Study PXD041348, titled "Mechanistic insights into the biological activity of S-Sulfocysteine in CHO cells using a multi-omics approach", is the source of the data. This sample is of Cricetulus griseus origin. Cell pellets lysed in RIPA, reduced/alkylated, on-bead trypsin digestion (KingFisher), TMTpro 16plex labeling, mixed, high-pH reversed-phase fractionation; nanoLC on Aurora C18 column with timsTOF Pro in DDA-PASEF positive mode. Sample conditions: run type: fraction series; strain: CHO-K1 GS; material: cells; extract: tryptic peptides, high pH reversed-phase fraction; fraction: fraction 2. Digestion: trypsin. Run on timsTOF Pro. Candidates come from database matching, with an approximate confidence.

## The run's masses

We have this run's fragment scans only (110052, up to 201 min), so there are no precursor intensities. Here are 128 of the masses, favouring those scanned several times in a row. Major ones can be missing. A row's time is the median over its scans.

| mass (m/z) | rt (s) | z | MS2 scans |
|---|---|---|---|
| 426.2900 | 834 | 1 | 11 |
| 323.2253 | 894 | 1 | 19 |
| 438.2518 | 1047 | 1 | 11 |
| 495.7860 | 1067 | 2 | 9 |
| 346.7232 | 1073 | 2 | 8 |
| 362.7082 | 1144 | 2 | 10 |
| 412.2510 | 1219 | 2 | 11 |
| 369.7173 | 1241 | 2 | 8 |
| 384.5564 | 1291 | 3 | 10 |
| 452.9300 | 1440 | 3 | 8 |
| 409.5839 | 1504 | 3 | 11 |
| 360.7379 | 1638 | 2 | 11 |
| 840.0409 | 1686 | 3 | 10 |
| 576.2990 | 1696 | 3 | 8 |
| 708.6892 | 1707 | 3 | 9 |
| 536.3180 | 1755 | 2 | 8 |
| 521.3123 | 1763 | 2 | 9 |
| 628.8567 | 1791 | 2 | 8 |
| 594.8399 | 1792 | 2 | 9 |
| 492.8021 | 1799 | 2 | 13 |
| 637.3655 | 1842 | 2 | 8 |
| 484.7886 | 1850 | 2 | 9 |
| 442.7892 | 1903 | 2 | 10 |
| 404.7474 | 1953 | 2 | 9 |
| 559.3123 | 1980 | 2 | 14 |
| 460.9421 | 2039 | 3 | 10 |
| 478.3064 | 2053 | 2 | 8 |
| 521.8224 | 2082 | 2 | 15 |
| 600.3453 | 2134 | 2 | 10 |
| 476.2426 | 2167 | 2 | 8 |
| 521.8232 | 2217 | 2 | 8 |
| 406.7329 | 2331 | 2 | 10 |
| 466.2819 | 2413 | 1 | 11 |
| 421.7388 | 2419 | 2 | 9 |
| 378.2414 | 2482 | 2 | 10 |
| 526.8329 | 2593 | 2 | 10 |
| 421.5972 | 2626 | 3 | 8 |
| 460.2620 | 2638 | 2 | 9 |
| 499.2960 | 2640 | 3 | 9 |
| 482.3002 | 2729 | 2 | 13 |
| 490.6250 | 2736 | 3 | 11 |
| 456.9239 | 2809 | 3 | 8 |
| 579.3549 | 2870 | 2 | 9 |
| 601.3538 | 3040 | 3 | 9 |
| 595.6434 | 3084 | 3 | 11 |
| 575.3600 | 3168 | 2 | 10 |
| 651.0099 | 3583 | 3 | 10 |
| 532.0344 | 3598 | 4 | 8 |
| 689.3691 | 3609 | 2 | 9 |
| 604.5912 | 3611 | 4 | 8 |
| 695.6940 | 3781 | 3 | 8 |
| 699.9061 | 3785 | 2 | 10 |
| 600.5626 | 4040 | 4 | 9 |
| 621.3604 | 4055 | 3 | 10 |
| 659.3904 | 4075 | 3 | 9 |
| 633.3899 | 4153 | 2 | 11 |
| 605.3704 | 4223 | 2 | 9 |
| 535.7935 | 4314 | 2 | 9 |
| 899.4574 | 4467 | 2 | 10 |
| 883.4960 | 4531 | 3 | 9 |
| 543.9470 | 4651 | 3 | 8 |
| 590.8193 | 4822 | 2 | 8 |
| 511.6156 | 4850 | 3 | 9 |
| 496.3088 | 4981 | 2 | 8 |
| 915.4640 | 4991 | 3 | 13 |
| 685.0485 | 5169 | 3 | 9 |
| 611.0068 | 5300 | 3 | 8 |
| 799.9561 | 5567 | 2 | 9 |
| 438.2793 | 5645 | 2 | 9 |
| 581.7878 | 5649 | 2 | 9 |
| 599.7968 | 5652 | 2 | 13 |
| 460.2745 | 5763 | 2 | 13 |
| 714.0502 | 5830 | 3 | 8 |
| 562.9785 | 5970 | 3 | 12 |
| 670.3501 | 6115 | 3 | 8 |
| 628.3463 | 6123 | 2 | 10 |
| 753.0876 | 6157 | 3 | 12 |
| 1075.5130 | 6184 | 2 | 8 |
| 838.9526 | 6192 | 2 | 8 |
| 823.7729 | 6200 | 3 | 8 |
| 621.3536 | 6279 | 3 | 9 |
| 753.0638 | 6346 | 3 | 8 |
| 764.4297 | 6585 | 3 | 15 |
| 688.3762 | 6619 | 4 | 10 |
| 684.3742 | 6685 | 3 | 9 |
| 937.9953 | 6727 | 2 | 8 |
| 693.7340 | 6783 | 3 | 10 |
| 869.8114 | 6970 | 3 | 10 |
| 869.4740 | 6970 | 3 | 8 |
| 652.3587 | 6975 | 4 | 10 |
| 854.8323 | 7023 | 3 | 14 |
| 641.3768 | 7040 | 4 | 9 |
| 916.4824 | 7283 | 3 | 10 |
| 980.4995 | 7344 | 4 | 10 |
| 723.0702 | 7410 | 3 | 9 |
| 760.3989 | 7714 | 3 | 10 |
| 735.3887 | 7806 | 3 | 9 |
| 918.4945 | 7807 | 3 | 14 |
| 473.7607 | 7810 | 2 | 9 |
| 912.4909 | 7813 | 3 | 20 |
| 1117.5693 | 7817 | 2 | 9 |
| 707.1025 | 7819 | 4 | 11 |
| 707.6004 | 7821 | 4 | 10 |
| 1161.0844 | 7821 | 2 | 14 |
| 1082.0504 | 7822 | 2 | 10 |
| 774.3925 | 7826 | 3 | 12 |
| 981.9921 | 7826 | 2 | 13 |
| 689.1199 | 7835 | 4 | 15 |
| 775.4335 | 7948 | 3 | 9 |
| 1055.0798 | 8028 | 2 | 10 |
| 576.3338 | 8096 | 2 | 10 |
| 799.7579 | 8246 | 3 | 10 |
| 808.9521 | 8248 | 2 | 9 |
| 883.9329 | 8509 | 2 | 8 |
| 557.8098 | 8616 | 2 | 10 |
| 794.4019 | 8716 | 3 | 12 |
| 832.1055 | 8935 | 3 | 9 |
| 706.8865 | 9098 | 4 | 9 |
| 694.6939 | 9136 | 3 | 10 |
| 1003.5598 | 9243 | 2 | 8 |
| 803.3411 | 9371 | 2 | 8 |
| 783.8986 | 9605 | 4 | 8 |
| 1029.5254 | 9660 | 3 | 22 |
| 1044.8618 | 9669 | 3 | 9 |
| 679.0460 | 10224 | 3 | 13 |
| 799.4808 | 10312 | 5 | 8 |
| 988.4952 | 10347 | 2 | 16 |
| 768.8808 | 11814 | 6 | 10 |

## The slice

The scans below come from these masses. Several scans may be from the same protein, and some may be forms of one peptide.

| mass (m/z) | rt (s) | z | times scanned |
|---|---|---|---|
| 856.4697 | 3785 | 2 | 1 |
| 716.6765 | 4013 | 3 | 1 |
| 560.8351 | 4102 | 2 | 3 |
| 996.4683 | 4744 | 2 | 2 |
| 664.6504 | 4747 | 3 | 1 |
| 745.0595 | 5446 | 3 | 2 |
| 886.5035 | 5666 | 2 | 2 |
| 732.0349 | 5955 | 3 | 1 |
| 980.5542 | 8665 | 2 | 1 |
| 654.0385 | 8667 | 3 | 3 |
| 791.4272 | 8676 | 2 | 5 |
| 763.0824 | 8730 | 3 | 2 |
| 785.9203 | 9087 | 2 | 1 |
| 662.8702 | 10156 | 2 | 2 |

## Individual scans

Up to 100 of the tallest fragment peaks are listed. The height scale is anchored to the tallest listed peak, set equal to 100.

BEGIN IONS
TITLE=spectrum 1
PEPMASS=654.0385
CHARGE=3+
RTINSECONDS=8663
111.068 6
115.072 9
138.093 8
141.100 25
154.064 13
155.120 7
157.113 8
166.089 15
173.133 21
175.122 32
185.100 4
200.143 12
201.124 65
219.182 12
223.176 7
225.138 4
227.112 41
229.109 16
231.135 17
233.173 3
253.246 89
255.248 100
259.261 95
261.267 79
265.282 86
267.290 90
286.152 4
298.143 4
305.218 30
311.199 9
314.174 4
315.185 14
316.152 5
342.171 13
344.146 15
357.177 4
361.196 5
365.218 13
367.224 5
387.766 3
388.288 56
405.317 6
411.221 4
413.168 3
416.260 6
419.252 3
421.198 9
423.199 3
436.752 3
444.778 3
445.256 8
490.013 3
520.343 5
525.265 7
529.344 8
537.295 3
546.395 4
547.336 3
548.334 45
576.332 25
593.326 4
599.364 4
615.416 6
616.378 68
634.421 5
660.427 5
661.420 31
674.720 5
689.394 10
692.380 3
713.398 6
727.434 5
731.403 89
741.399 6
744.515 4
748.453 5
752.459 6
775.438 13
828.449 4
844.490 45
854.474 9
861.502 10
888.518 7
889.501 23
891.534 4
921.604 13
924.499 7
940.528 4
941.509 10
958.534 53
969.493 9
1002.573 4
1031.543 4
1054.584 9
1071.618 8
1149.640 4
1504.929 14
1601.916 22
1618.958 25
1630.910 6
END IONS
Proposed sequence: [+42.0106]-ADIDK[+304.2071]LNIDSIIQR
Confidence: 99%
Fragment annotation: 175.122 -> y1, 286.152 -> y2-NH3, 298.143 -> int. IDS-H2O, 314.174 -> a3, 316.152 -> int. IDS, 342.171 -> b3, 344.146 -> int. DID, 416.260 -> y3, 445.256 -> b5^2, 529.344 -> y4, 616.378 -> y5, 661.420 -> int. IDK[+304.2071], 713.398 -> y6-H2O, 731.403 -> y6, 752.459 -> y10^2, 844.490 -> y7, 861.502 -> a5, 889.501 -> b5, 940.528 -> y8-H2O, 941.509 -> y8-NH3, 958.534 -> y8, 1002.573 -> b6, 1054.584 -> y9-NH3, 1071.618 -> y9, 1601.916 -> y11-NH3, 1618.958 -> y11

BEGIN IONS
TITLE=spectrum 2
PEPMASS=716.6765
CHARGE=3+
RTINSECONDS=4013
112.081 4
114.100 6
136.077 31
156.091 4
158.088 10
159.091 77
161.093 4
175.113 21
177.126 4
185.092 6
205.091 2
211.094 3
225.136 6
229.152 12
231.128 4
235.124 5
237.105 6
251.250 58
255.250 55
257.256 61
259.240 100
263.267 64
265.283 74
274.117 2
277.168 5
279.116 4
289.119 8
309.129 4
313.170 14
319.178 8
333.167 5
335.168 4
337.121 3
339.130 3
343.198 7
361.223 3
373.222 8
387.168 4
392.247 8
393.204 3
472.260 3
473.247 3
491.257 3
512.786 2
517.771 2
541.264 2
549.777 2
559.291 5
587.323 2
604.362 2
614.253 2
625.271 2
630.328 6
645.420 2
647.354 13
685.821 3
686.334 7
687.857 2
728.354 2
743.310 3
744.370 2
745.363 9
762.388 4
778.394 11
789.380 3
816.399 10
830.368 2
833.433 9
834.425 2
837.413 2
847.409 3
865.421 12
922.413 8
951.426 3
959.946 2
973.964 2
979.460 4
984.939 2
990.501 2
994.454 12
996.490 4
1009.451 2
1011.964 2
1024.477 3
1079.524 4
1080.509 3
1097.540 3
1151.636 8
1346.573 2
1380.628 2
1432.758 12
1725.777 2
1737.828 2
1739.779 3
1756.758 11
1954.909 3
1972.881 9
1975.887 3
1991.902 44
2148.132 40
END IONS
Proposed sequence: [+304.2071]-SPSSDSWTYADASTGRR
Confidence: 99%
Fragment annotation: 136.077 -> imm(Y), 159.091 -> imm(W), 392.247 -> b1, 472.260 -> y4-NH3, 559.291 -> y5-NH3, 630.328 -> y6-NH3, 647.354 -> y6, 685.821 -> y12^2, 744.370 -> y7-H2O, 745.363 -> y7-NH3, 762.388 -> y7, 778.394 -> b5, 816.399 -> y8-NH3, 830.368 -> y15^2, 833.433 -> y8, 847.409 -> b6-H2O, 865.421 -> b6, 979.460 -> y9-NH3, 996.490 -> y9, 1079.524 -> y10-H2O, 1080.509 -> y10-NH3, 1097.540 -> y10, 1739.779 -> y16-NH3, 1756.758 -> y16

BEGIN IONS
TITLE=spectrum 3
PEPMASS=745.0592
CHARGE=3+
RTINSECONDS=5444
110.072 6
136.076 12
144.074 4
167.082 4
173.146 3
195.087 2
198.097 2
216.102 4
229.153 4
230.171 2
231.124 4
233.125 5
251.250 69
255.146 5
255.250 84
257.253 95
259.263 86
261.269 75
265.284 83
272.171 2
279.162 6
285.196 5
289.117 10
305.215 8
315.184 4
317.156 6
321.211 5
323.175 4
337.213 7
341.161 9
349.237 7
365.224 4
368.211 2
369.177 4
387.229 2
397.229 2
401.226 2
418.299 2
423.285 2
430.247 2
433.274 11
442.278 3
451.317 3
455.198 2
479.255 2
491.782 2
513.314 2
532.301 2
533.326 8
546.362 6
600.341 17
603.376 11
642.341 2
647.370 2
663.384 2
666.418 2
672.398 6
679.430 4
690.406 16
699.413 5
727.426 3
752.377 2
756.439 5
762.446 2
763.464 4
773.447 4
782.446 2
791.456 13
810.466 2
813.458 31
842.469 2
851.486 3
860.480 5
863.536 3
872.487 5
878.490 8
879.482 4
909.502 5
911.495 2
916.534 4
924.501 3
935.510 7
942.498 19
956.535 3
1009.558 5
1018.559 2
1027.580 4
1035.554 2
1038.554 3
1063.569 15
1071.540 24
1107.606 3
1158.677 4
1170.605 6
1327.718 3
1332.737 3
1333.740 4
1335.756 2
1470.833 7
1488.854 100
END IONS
Proposed sequence: [+304.2071]-QLGSTSGQVEEGGVSAGLPR
Confidence: 99%
Fragment annotation: 255.146 -> y2-NH3, 272.171 -> y2, 305.215 -> tag ion, 433.274 -> b1, 442.278 -> y4, 513.314 -> y5, 546.362 -> b2, 600.341 -> y6, 603.376 -> b3, 672.398 -> b4-H2O, 690.406 -> b4, 699.413 -> y7, 756.439 -> y8, 763.464 -> a5, 773.447 -> b5-H2O, 791.456 -> b5, 813.458 -> y9, 860.480 -> b6-H2O, 878.490 -> b6, 935.510 -> b7, 942.498 -> y10, 1063.569 -> b8, 1071.540 -> y11, 1170.605 -> y12

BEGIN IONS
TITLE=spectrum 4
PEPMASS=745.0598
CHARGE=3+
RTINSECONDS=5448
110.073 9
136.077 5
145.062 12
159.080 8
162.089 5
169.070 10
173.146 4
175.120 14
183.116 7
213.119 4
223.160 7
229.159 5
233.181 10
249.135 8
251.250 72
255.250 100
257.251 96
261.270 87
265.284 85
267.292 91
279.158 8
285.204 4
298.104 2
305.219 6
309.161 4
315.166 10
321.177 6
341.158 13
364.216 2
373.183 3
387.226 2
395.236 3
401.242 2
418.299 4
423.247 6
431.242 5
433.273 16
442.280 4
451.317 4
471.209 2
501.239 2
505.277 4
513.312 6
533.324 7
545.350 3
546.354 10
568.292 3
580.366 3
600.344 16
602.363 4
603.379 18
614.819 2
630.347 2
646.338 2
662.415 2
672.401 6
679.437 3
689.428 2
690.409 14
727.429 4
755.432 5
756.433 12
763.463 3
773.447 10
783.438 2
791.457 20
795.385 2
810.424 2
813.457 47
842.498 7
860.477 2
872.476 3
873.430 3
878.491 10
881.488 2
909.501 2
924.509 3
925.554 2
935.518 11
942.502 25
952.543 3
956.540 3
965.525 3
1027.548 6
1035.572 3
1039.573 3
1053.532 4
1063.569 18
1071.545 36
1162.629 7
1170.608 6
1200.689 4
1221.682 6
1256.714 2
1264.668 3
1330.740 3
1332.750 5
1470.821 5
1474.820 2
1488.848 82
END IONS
The same precursor as scan 3 and at about the same time. The peaks in common include that scan's y4, y5, y6, y8, y9, y10, y11 and y12.
Proposed sequence: [+304.2071]-QLGSTSGQVEEGGVSAGLPR
Confidence: 99%
Fragment annotation: 175.120 -> y1, 315.166 -> int. GVSA, 433.273 -> b1, 442.280 -> y4, 513.312 -> y5, 546.354 -> b2, 600.344 -> y6, 603.379 -> b3, 662.415 -> a4, 672.401 -> b4-H2O, 690.409 -> b4, 756.433 -> y8, 763.463 -> a5, 773.447 -> b5-H2O, 791.457 -> b5, 813.457 -> y9, 860.477 -> b6-H2O, 878.491 -> b6, 935.518 -> b7, 942.502 -> y10, 1035.572 -> a8, 1053.532 -> y11-H2O, 1063.569 -> b8, 1071.545 -> y11, 1162.629 -> b9, 1170.608 -> y12

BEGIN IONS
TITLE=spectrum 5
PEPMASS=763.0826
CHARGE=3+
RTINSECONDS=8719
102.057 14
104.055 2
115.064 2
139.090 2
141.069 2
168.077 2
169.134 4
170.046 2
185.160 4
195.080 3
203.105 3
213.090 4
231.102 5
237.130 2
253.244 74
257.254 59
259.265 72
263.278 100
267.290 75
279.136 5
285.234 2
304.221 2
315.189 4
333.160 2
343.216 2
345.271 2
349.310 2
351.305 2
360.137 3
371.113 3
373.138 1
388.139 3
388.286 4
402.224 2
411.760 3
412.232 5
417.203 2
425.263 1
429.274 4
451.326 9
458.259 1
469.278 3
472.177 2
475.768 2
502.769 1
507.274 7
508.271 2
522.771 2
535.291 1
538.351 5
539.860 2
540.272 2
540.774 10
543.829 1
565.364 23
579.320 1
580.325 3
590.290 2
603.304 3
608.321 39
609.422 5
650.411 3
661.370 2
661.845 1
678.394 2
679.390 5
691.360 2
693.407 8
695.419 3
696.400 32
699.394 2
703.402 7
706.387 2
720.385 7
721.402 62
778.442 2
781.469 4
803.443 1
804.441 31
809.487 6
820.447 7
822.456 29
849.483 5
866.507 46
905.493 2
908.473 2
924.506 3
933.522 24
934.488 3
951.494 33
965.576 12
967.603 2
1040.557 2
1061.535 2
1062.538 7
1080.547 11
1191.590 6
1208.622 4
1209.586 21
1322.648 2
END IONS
Proposed sequence: [+304.2071]-SDTITEEELVGLMNK[+304.2071]
Confidence: 99%
Fragment annotation: 104.055 -> imm(M), 360.137 -> int. TEE, 451.326 -> y1, 507.274 -> b2, 565.364 -> y2, 580.325 -> a3, 608.321 -> b3, 678.394 -> y3-H2O, 679.390 -> y3-NH3, 693.407 -> a4, 696.400 -> y3, 703.402 -> b4-H2O, 721.402 -> b4, 804.441 -> b5-H2O, 809.487 -> y4, 822.456 -> b5, 849.483 -> y5-NH3, 866.507 -> y5, 951.494 -> b6, 965.576 -> y6, 1062.538 -> b7-H2O, 1080.547 -> b7, 1191.590 -> b8-H2O, 1209.586 -> b8, 1322.648 -> b9

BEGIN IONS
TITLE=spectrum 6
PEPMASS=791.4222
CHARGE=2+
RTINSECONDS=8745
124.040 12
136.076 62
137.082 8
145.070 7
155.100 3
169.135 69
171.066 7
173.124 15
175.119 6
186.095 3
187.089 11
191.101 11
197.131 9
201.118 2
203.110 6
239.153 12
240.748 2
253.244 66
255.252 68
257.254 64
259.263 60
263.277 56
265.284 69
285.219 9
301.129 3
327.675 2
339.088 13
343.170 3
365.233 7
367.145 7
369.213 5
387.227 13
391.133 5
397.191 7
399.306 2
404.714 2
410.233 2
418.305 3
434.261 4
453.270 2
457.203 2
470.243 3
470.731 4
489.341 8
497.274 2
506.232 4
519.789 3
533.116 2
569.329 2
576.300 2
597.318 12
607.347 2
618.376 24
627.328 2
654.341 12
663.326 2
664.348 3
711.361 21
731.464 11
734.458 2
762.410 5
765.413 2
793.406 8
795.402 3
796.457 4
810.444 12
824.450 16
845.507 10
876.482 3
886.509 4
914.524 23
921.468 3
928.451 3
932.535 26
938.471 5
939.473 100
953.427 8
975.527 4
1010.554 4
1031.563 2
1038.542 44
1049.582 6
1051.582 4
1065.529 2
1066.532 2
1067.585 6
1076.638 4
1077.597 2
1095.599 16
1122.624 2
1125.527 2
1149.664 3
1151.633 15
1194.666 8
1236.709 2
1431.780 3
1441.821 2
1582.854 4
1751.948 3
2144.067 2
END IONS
Proposed sequence: [+304.2071]-EYGGLDVLINNA
Confidence: 99%
Fragment annotation: 136.076 -> imm(Y), 434.261 -> b1, 569.329 -> a2, 597.318 -> b2, 654.341 -> b3, 711.361 -> b4, 796.457 -> a5, 824.450 -> b5, 921.468 -> b6-H2O, 939.473 -> b6, 1038.542 -> b7, 1151.633 -> b8

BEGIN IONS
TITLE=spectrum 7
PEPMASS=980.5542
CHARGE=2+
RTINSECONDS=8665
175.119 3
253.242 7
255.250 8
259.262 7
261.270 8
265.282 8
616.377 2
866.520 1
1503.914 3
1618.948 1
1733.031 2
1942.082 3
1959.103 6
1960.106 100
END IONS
The same neutral mass as scan 1, at another charge and at about the same time. Shared peaks include that scan's y1, y5 and y11.
Proposed sequence: [+42.0106]-ADIDK[+304.2071]LNIDSIIQR
Confidence: 90%
Fragment annotation: 175.119 -> y1, 616.377 -> y5, 866.520 -> y12^2, 1503.914 -> y10, 1618.948 -> y11, 1960.106 -> p

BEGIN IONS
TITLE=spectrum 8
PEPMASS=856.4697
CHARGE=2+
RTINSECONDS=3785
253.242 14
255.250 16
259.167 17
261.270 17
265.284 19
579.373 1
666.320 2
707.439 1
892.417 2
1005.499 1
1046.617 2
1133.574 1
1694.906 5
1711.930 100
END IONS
Proposed sequence: [+304.2071]-NC[+57.0215]SPELQQK[+304.2071]
Confidence: 90%
Fragment annotation: 579.373 -> y2, 666.320 -> b3, 707.439 -> y3, 892.417 -> b5, 1005.499 -> b6, 1046.617 -> y6, 1711.930 -> p

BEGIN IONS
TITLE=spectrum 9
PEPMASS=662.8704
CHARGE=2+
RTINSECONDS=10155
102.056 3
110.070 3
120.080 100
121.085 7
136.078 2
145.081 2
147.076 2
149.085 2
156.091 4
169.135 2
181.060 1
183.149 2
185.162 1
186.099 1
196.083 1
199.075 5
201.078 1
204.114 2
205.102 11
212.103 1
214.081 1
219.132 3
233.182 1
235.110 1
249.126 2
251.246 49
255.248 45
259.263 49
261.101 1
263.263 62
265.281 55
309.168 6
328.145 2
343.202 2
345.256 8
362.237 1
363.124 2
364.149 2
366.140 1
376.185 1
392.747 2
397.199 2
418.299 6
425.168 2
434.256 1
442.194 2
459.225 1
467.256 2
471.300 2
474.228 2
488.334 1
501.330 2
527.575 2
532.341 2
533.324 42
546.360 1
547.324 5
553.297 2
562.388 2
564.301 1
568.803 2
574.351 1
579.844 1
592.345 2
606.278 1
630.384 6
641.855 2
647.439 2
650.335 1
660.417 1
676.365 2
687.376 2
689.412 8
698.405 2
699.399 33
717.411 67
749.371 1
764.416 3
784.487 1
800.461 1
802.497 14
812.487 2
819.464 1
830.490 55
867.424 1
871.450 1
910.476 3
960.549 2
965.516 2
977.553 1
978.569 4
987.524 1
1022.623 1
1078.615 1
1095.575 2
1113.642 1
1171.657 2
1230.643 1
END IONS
Proposed sequence: [+304.2071]-LDPSIFESL
Confidence: 98%
Fragment annotation: 102.056 -> imm(E), 120.080 -> imm(F), 121.085 -> imm(F)+i, 219.132 -> y2, 364.149 -> int. FES, 418.299 -> b1, 533.324 -> b2, 630.384 -> b3, 689.412 -> a4, 699.399 -> b4-H2O, 717.411 -> b4, 802.497 -> a5, 812.487 -> b5-H2O, 830.490 -> b5, 977.553 -> b6

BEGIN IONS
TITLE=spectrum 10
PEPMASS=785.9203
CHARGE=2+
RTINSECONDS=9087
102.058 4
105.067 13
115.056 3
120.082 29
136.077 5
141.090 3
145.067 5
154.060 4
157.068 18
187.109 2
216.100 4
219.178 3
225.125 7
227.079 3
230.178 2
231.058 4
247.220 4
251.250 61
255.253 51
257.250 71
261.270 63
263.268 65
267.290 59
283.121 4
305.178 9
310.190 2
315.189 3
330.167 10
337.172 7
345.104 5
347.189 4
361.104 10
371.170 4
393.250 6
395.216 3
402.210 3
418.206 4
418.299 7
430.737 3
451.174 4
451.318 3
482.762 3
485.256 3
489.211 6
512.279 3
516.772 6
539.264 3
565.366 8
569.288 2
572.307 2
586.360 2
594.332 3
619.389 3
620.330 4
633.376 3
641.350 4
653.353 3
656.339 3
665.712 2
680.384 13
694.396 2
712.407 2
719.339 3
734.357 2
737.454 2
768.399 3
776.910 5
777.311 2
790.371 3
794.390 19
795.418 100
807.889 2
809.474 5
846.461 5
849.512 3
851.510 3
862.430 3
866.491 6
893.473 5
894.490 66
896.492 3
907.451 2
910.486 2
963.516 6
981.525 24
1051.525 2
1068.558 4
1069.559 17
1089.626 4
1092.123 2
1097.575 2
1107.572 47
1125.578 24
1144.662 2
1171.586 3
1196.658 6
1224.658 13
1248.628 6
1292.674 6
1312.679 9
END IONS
Proposed sequence: [+304.2071]-IFDDVSSGVSQL
Confidence: 99%
Fragment annotation: 120.082 -> imm(F), 330.167 -> y3-NH3, 347.189 -> y3, 418.299 -> b1, 565.366 -> b2, 572.307 -> y6-H2O, 680.384 -> b3, 776.910 -> p-H2O^2, 795.418 -> b4, 866.491 -> a5, 894.490 -> b5, 963.516 -> b6-H2O, 981.525 -> b6, 1068.558 -> b7, 1097.575 -> a8, 1107.572 -> b8-H2O, 1125.578 -> b8, 1224.658 -> b9

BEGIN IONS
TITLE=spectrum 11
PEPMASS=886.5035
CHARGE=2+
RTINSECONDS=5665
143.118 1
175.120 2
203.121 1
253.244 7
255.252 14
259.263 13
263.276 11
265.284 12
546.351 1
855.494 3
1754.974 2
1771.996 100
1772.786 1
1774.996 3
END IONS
Proposed sequence: [+304.2071]-AAVQQLQAEGLSPR
Confidence: 60%
Other contenders: other (40%)
Fragment annotation: 175.120 -> y1, 546.351 -> b3, 1771.996 -> p

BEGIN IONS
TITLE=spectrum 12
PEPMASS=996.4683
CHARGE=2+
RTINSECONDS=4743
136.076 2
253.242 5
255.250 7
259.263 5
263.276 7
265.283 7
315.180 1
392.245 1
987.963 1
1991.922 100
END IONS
Proposed sequence: [+304.2071]-SPSSDSWTYADASTGR
Confidence: 60%
Other contenders: other (40%)
Fragment annotation: 136.076 -> imm(Y), 315.180 -> y3-H2O, 392.245 -> b1, 987.963 -> p-NH3^2, 1991.922 -> p

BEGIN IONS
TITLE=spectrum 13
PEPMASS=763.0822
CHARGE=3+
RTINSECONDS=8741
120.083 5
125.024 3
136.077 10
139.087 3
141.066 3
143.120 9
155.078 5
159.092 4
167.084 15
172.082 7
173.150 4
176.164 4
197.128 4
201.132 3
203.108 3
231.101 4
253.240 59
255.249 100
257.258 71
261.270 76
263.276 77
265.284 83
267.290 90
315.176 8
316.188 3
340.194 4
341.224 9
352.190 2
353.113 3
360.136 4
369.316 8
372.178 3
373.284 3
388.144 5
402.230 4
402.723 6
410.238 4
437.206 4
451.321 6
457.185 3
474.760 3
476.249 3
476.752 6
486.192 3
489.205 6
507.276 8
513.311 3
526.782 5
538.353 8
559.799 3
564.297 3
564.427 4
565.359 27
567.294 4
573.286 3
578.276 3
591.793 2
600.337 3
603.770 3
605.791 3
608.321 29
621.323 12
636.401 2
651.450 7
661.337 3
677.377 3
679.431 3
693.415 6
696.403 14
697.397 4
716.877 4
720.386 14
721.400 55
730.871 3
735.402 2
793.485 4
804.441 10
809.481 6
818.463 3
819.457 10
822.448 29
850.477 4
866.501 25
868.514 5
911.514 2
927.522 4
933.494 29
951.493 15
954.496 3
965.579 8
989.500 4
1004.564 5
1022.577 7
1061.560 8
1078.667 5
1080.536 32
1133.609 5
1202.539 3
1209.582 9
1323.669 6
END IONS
Same precursor as scan 5 and at about the same time. The peaks in common include that scan's b7, b8, y1, y2, y3, y4, y5 and y6.
Proposed sequence: [+304.2071]-SDTITEEELVGLMNK[+304.2071]
Confidence: 99%
Fragment annotation: 316.188 -> int. TIT, 340.194 -> y3-NH3^2, 372.178 -> int. EEL, 451.321 -> y1, 507.276 -> b2, 565.359 -> y2, 608.321 -> b3, 696.403 -> y3, 721.400 -> b4, 804.441 -> b5-H2O, 809.481 -> y4, 822.448 -> b5, 866.501 -> y5, 933.494 -> b6-H2O, 951.493 -> b6, 965.579 -> y6, 1078.667 -> y7, 1080.536 -> b7, 1209.582 -> b8

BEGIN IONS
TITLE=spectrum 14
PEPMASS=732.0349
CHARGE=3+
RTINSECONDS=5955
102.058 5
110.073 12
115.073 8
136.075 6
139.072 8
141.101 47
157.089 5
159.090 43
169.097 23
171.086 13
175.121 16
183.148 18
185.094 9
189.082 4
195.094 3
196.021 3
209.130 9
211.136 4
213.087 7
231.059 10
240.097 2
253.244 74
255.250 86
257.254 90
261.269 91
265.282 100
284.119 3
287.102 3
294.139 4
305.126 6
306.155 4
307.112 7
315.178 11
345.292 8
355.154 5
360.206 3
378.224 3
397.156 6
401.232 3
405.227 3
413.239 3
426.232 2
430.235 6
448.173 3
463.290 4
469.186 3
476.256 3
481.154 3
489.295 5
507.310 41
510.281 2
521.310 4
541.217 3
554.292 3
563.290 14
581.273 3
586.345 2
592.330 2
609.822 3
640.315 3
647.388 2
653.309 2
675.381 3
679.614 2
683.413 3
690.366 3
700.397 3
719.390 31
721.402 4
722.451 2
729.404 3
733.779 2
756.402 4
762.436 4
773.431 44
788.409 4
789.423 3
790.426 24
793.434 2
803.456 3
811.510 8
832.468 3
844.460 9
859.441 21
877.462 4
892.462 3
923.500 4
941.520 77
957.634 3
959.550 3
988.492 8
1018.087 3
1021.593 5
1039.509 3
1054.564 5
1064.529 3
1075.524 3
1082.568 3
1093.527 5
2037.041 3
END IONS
Proposed sequence: [+304.2071]-TTPDASESC[+57.0215]PAPLTTWR
Confidence: 99%
Fragment annotation: 159.090 -> imm(W), 175.121 -> y1, 413.239 -> int. PLTT, 489.295 -> b2-H2O, 507.310 -> b2, 563.290 -> y4, 586.345 -> b3-H2O, 719.390 -> b4, 756.402 -> y6-NH3, 762.436 -> a5, 773.431 -> y6, 790.426 -> b5, 844.460 -> y7, 859.441 -> b6-H2O, 877.462 -> b6, 923.500 -> y8-H2O, 941.520 -> y8, 988.492 -> b7-H2O, 1075.524 -> b8-H2O, 1093.527 -> b8

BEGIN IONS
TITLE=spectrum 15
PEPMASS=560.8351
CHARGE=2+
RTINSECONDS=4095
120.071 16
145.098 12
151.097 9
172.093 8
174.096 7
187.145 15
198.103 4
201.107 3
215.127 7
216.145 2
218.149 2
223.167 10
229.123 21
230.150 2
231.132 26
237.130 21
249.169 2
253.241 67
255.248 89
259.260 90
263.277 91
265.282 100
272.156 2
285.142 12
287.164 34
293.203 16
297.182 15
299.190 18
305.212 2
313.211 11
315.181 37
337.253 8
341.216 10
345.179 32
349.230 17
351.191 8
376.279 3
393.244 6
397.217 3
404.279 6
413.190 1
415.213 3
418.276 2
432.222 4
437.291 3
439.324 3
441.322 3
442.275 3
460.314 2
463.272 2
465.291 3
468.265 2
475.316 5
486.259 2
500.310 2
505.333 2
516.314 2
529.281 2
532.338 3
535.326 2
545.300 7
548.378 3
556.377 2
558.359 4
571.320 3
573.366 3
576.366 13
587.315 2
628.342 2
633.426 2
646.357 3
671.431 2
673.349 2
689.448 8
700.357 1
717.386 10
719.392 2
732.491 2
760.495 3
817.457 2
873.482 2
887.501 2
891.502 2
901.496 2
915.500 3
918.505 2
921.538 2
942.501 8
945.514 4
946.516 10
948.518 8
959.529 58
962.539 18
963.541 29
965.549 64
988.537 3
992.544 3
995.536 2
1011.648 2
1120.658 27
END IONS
Proposed sequence: [+304.2071]-VATLAEGR
Confidence: 90%
Fragment annotation: 305.212 -> tag ion, 404.279 -> b1, 432.222 -> y4, 475.316 -> b2, 545.300 -> y5, 548.378 -> a3, 558.359 -> b3-H2O, 576.366 -> b3, 628.342 -> y6-H2O, 646.357 -> y6, 671.431 -> b4-H2O, 689.448 -> b4, 700.357 -> y7-NH3, 717.386 -> y7, 732.491 -> a5, 760.495 -> b5, 1120.658 -> p

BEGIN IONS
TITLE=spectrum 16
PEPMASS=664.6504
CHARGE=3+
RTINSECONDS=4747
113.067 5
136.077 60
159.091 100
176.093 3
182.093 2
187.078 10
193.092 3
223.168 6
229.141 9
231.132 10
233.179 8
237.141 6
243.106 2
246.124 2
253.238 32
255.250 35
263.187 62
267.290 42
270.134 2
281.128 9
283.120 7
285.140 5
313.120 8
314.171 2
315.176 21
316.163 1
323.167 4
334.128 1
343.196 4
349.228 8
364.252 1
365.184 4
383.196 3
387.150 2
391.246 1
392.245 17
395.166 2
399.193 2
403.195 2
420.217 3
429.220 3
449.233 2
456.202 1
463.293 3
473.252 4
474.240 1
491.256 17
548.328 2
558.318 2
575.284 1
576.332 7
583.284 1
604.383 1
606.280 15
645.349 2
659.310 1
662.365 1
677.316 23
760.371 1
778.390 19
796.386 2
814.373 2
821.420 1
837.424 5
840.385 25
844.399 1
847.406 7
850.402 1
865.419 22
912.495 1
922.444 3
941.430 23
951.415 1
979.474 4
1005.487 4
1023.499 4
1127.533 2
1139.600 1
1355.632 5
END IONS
Against scan 2, the neutral mass is about 156.08 Da lighter. The peaks in common include scan 2's b1, b5 and b6.
Proposed sequence: [+304.2071]-SPSSDSWTYADASTGR
Confidence: 99%
Fragment annotation: 136.077 -> imm(Y), 159.091 -> imm(W), 315.176 -> y3-H2O, 316.163 -> y3-NH3, 364.252 -> a1, 387.150 -> int. PSSD, 392.245 -> b1, 403.195 -> y4-NH3, 420.217 -> y4, 473.252 -> y5-H2O, 491.256 -> y5, 548.328 -> a3, 558.318 -> b3-H2O, 576.332 -> b3, 606.280 -> y6, 645.349 -> b4-H2O, 659.310 -> y7-H2O, 677.316 -> y7, 760.371 -> b5-H2O, 778.390 -> b5, 837.424 -> a6, 840.385 -> y8, 847.406 -> b6-H2O, 865.419 -> b6, 941.430 -> y9

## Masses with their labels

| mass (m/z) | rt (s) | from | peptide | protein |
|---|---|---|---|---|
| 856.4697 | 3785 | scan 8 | [+304.2071]-NC[+57.0215]SPELQQK[+304.2071] | Carbonyl reductase (NADPH) (A0A9J7FYQ7) |
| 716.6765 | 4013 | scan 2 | [+304.2071]-SPSSDSWTYADASTGRR | Arfgap1 |
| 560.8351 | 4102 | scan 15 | [+304.2071]-VATLAEGR | Arfgap1 |
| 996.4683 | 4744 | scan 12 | [+304.2071]-SPSSDSWTYADASTGR (uncertain) | Arfgap1, if the peptide is right |
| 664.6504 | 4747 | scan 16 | [+304.2071]-SPSSDSWTYADASTGR | Arfgap1 |
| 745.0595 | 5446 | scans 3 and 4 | [+304.2071]-QLGSTSGQVEEGGVSAGLPR | Arhgef18 |
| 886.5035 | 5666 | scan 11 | [+304.2071]-AAVQQLQAEGLSPR (uncertain) | Carbonyl reductase (NADPH) (A0A9J7FYQ7), if the peptide is right |
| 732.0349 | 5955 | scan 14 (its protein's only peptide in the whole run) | [+304.2071]-TTPDASESC[+57.0215]PAPLTTWR | Camsap1 (rests on one peptide) |
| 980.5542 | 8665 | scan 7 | [+42.0106]-ADIDK[+304.2071]LNIDSIIQR | Ppp1cc |
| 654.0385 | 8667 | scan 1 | [+42.0106]-ADIDK[+304.2071]LNIDSIIQR | Ppp1cc |
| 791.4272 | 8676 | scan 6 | [+304.2071]-EYGGLDVLINNA | Carbonyl reductase (NADPH) (A0A9J7FYQ7) |
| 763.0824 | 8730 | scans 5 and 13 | [+304.2071]-SDTITEEELVGLMNK[+304.2071] | Carbonyl reductase (NADPH) (A0A9J7FYQ7) |
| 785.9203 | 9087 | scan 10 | [+304.2071]-IFDDVSSGVSQL | Arfgap1 |
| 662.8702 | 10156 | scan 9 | [+304.2071]-LDPSIFESL | Ruvbl1 |

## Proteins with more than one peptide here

- Scans 2, 10, 15 and 16: 4 peptides of ADP-ribosylation factor GTPase-activating protein 1 (Arfgap1, A0A9J7JU57). These scans cover residues 241-248, 390-401 and 468-484 of its 541 residues. Scan 12 may belong here too.
- Scans 5, 6, 8 and 13: 3 peptides of Carbonyl reductase (NADPH) (LOC100753466, A0A9J7FYQ7). These scans cover residues 81-92, 168-176 and 179-193 of its 296 residues. Scan 11 may belong here too.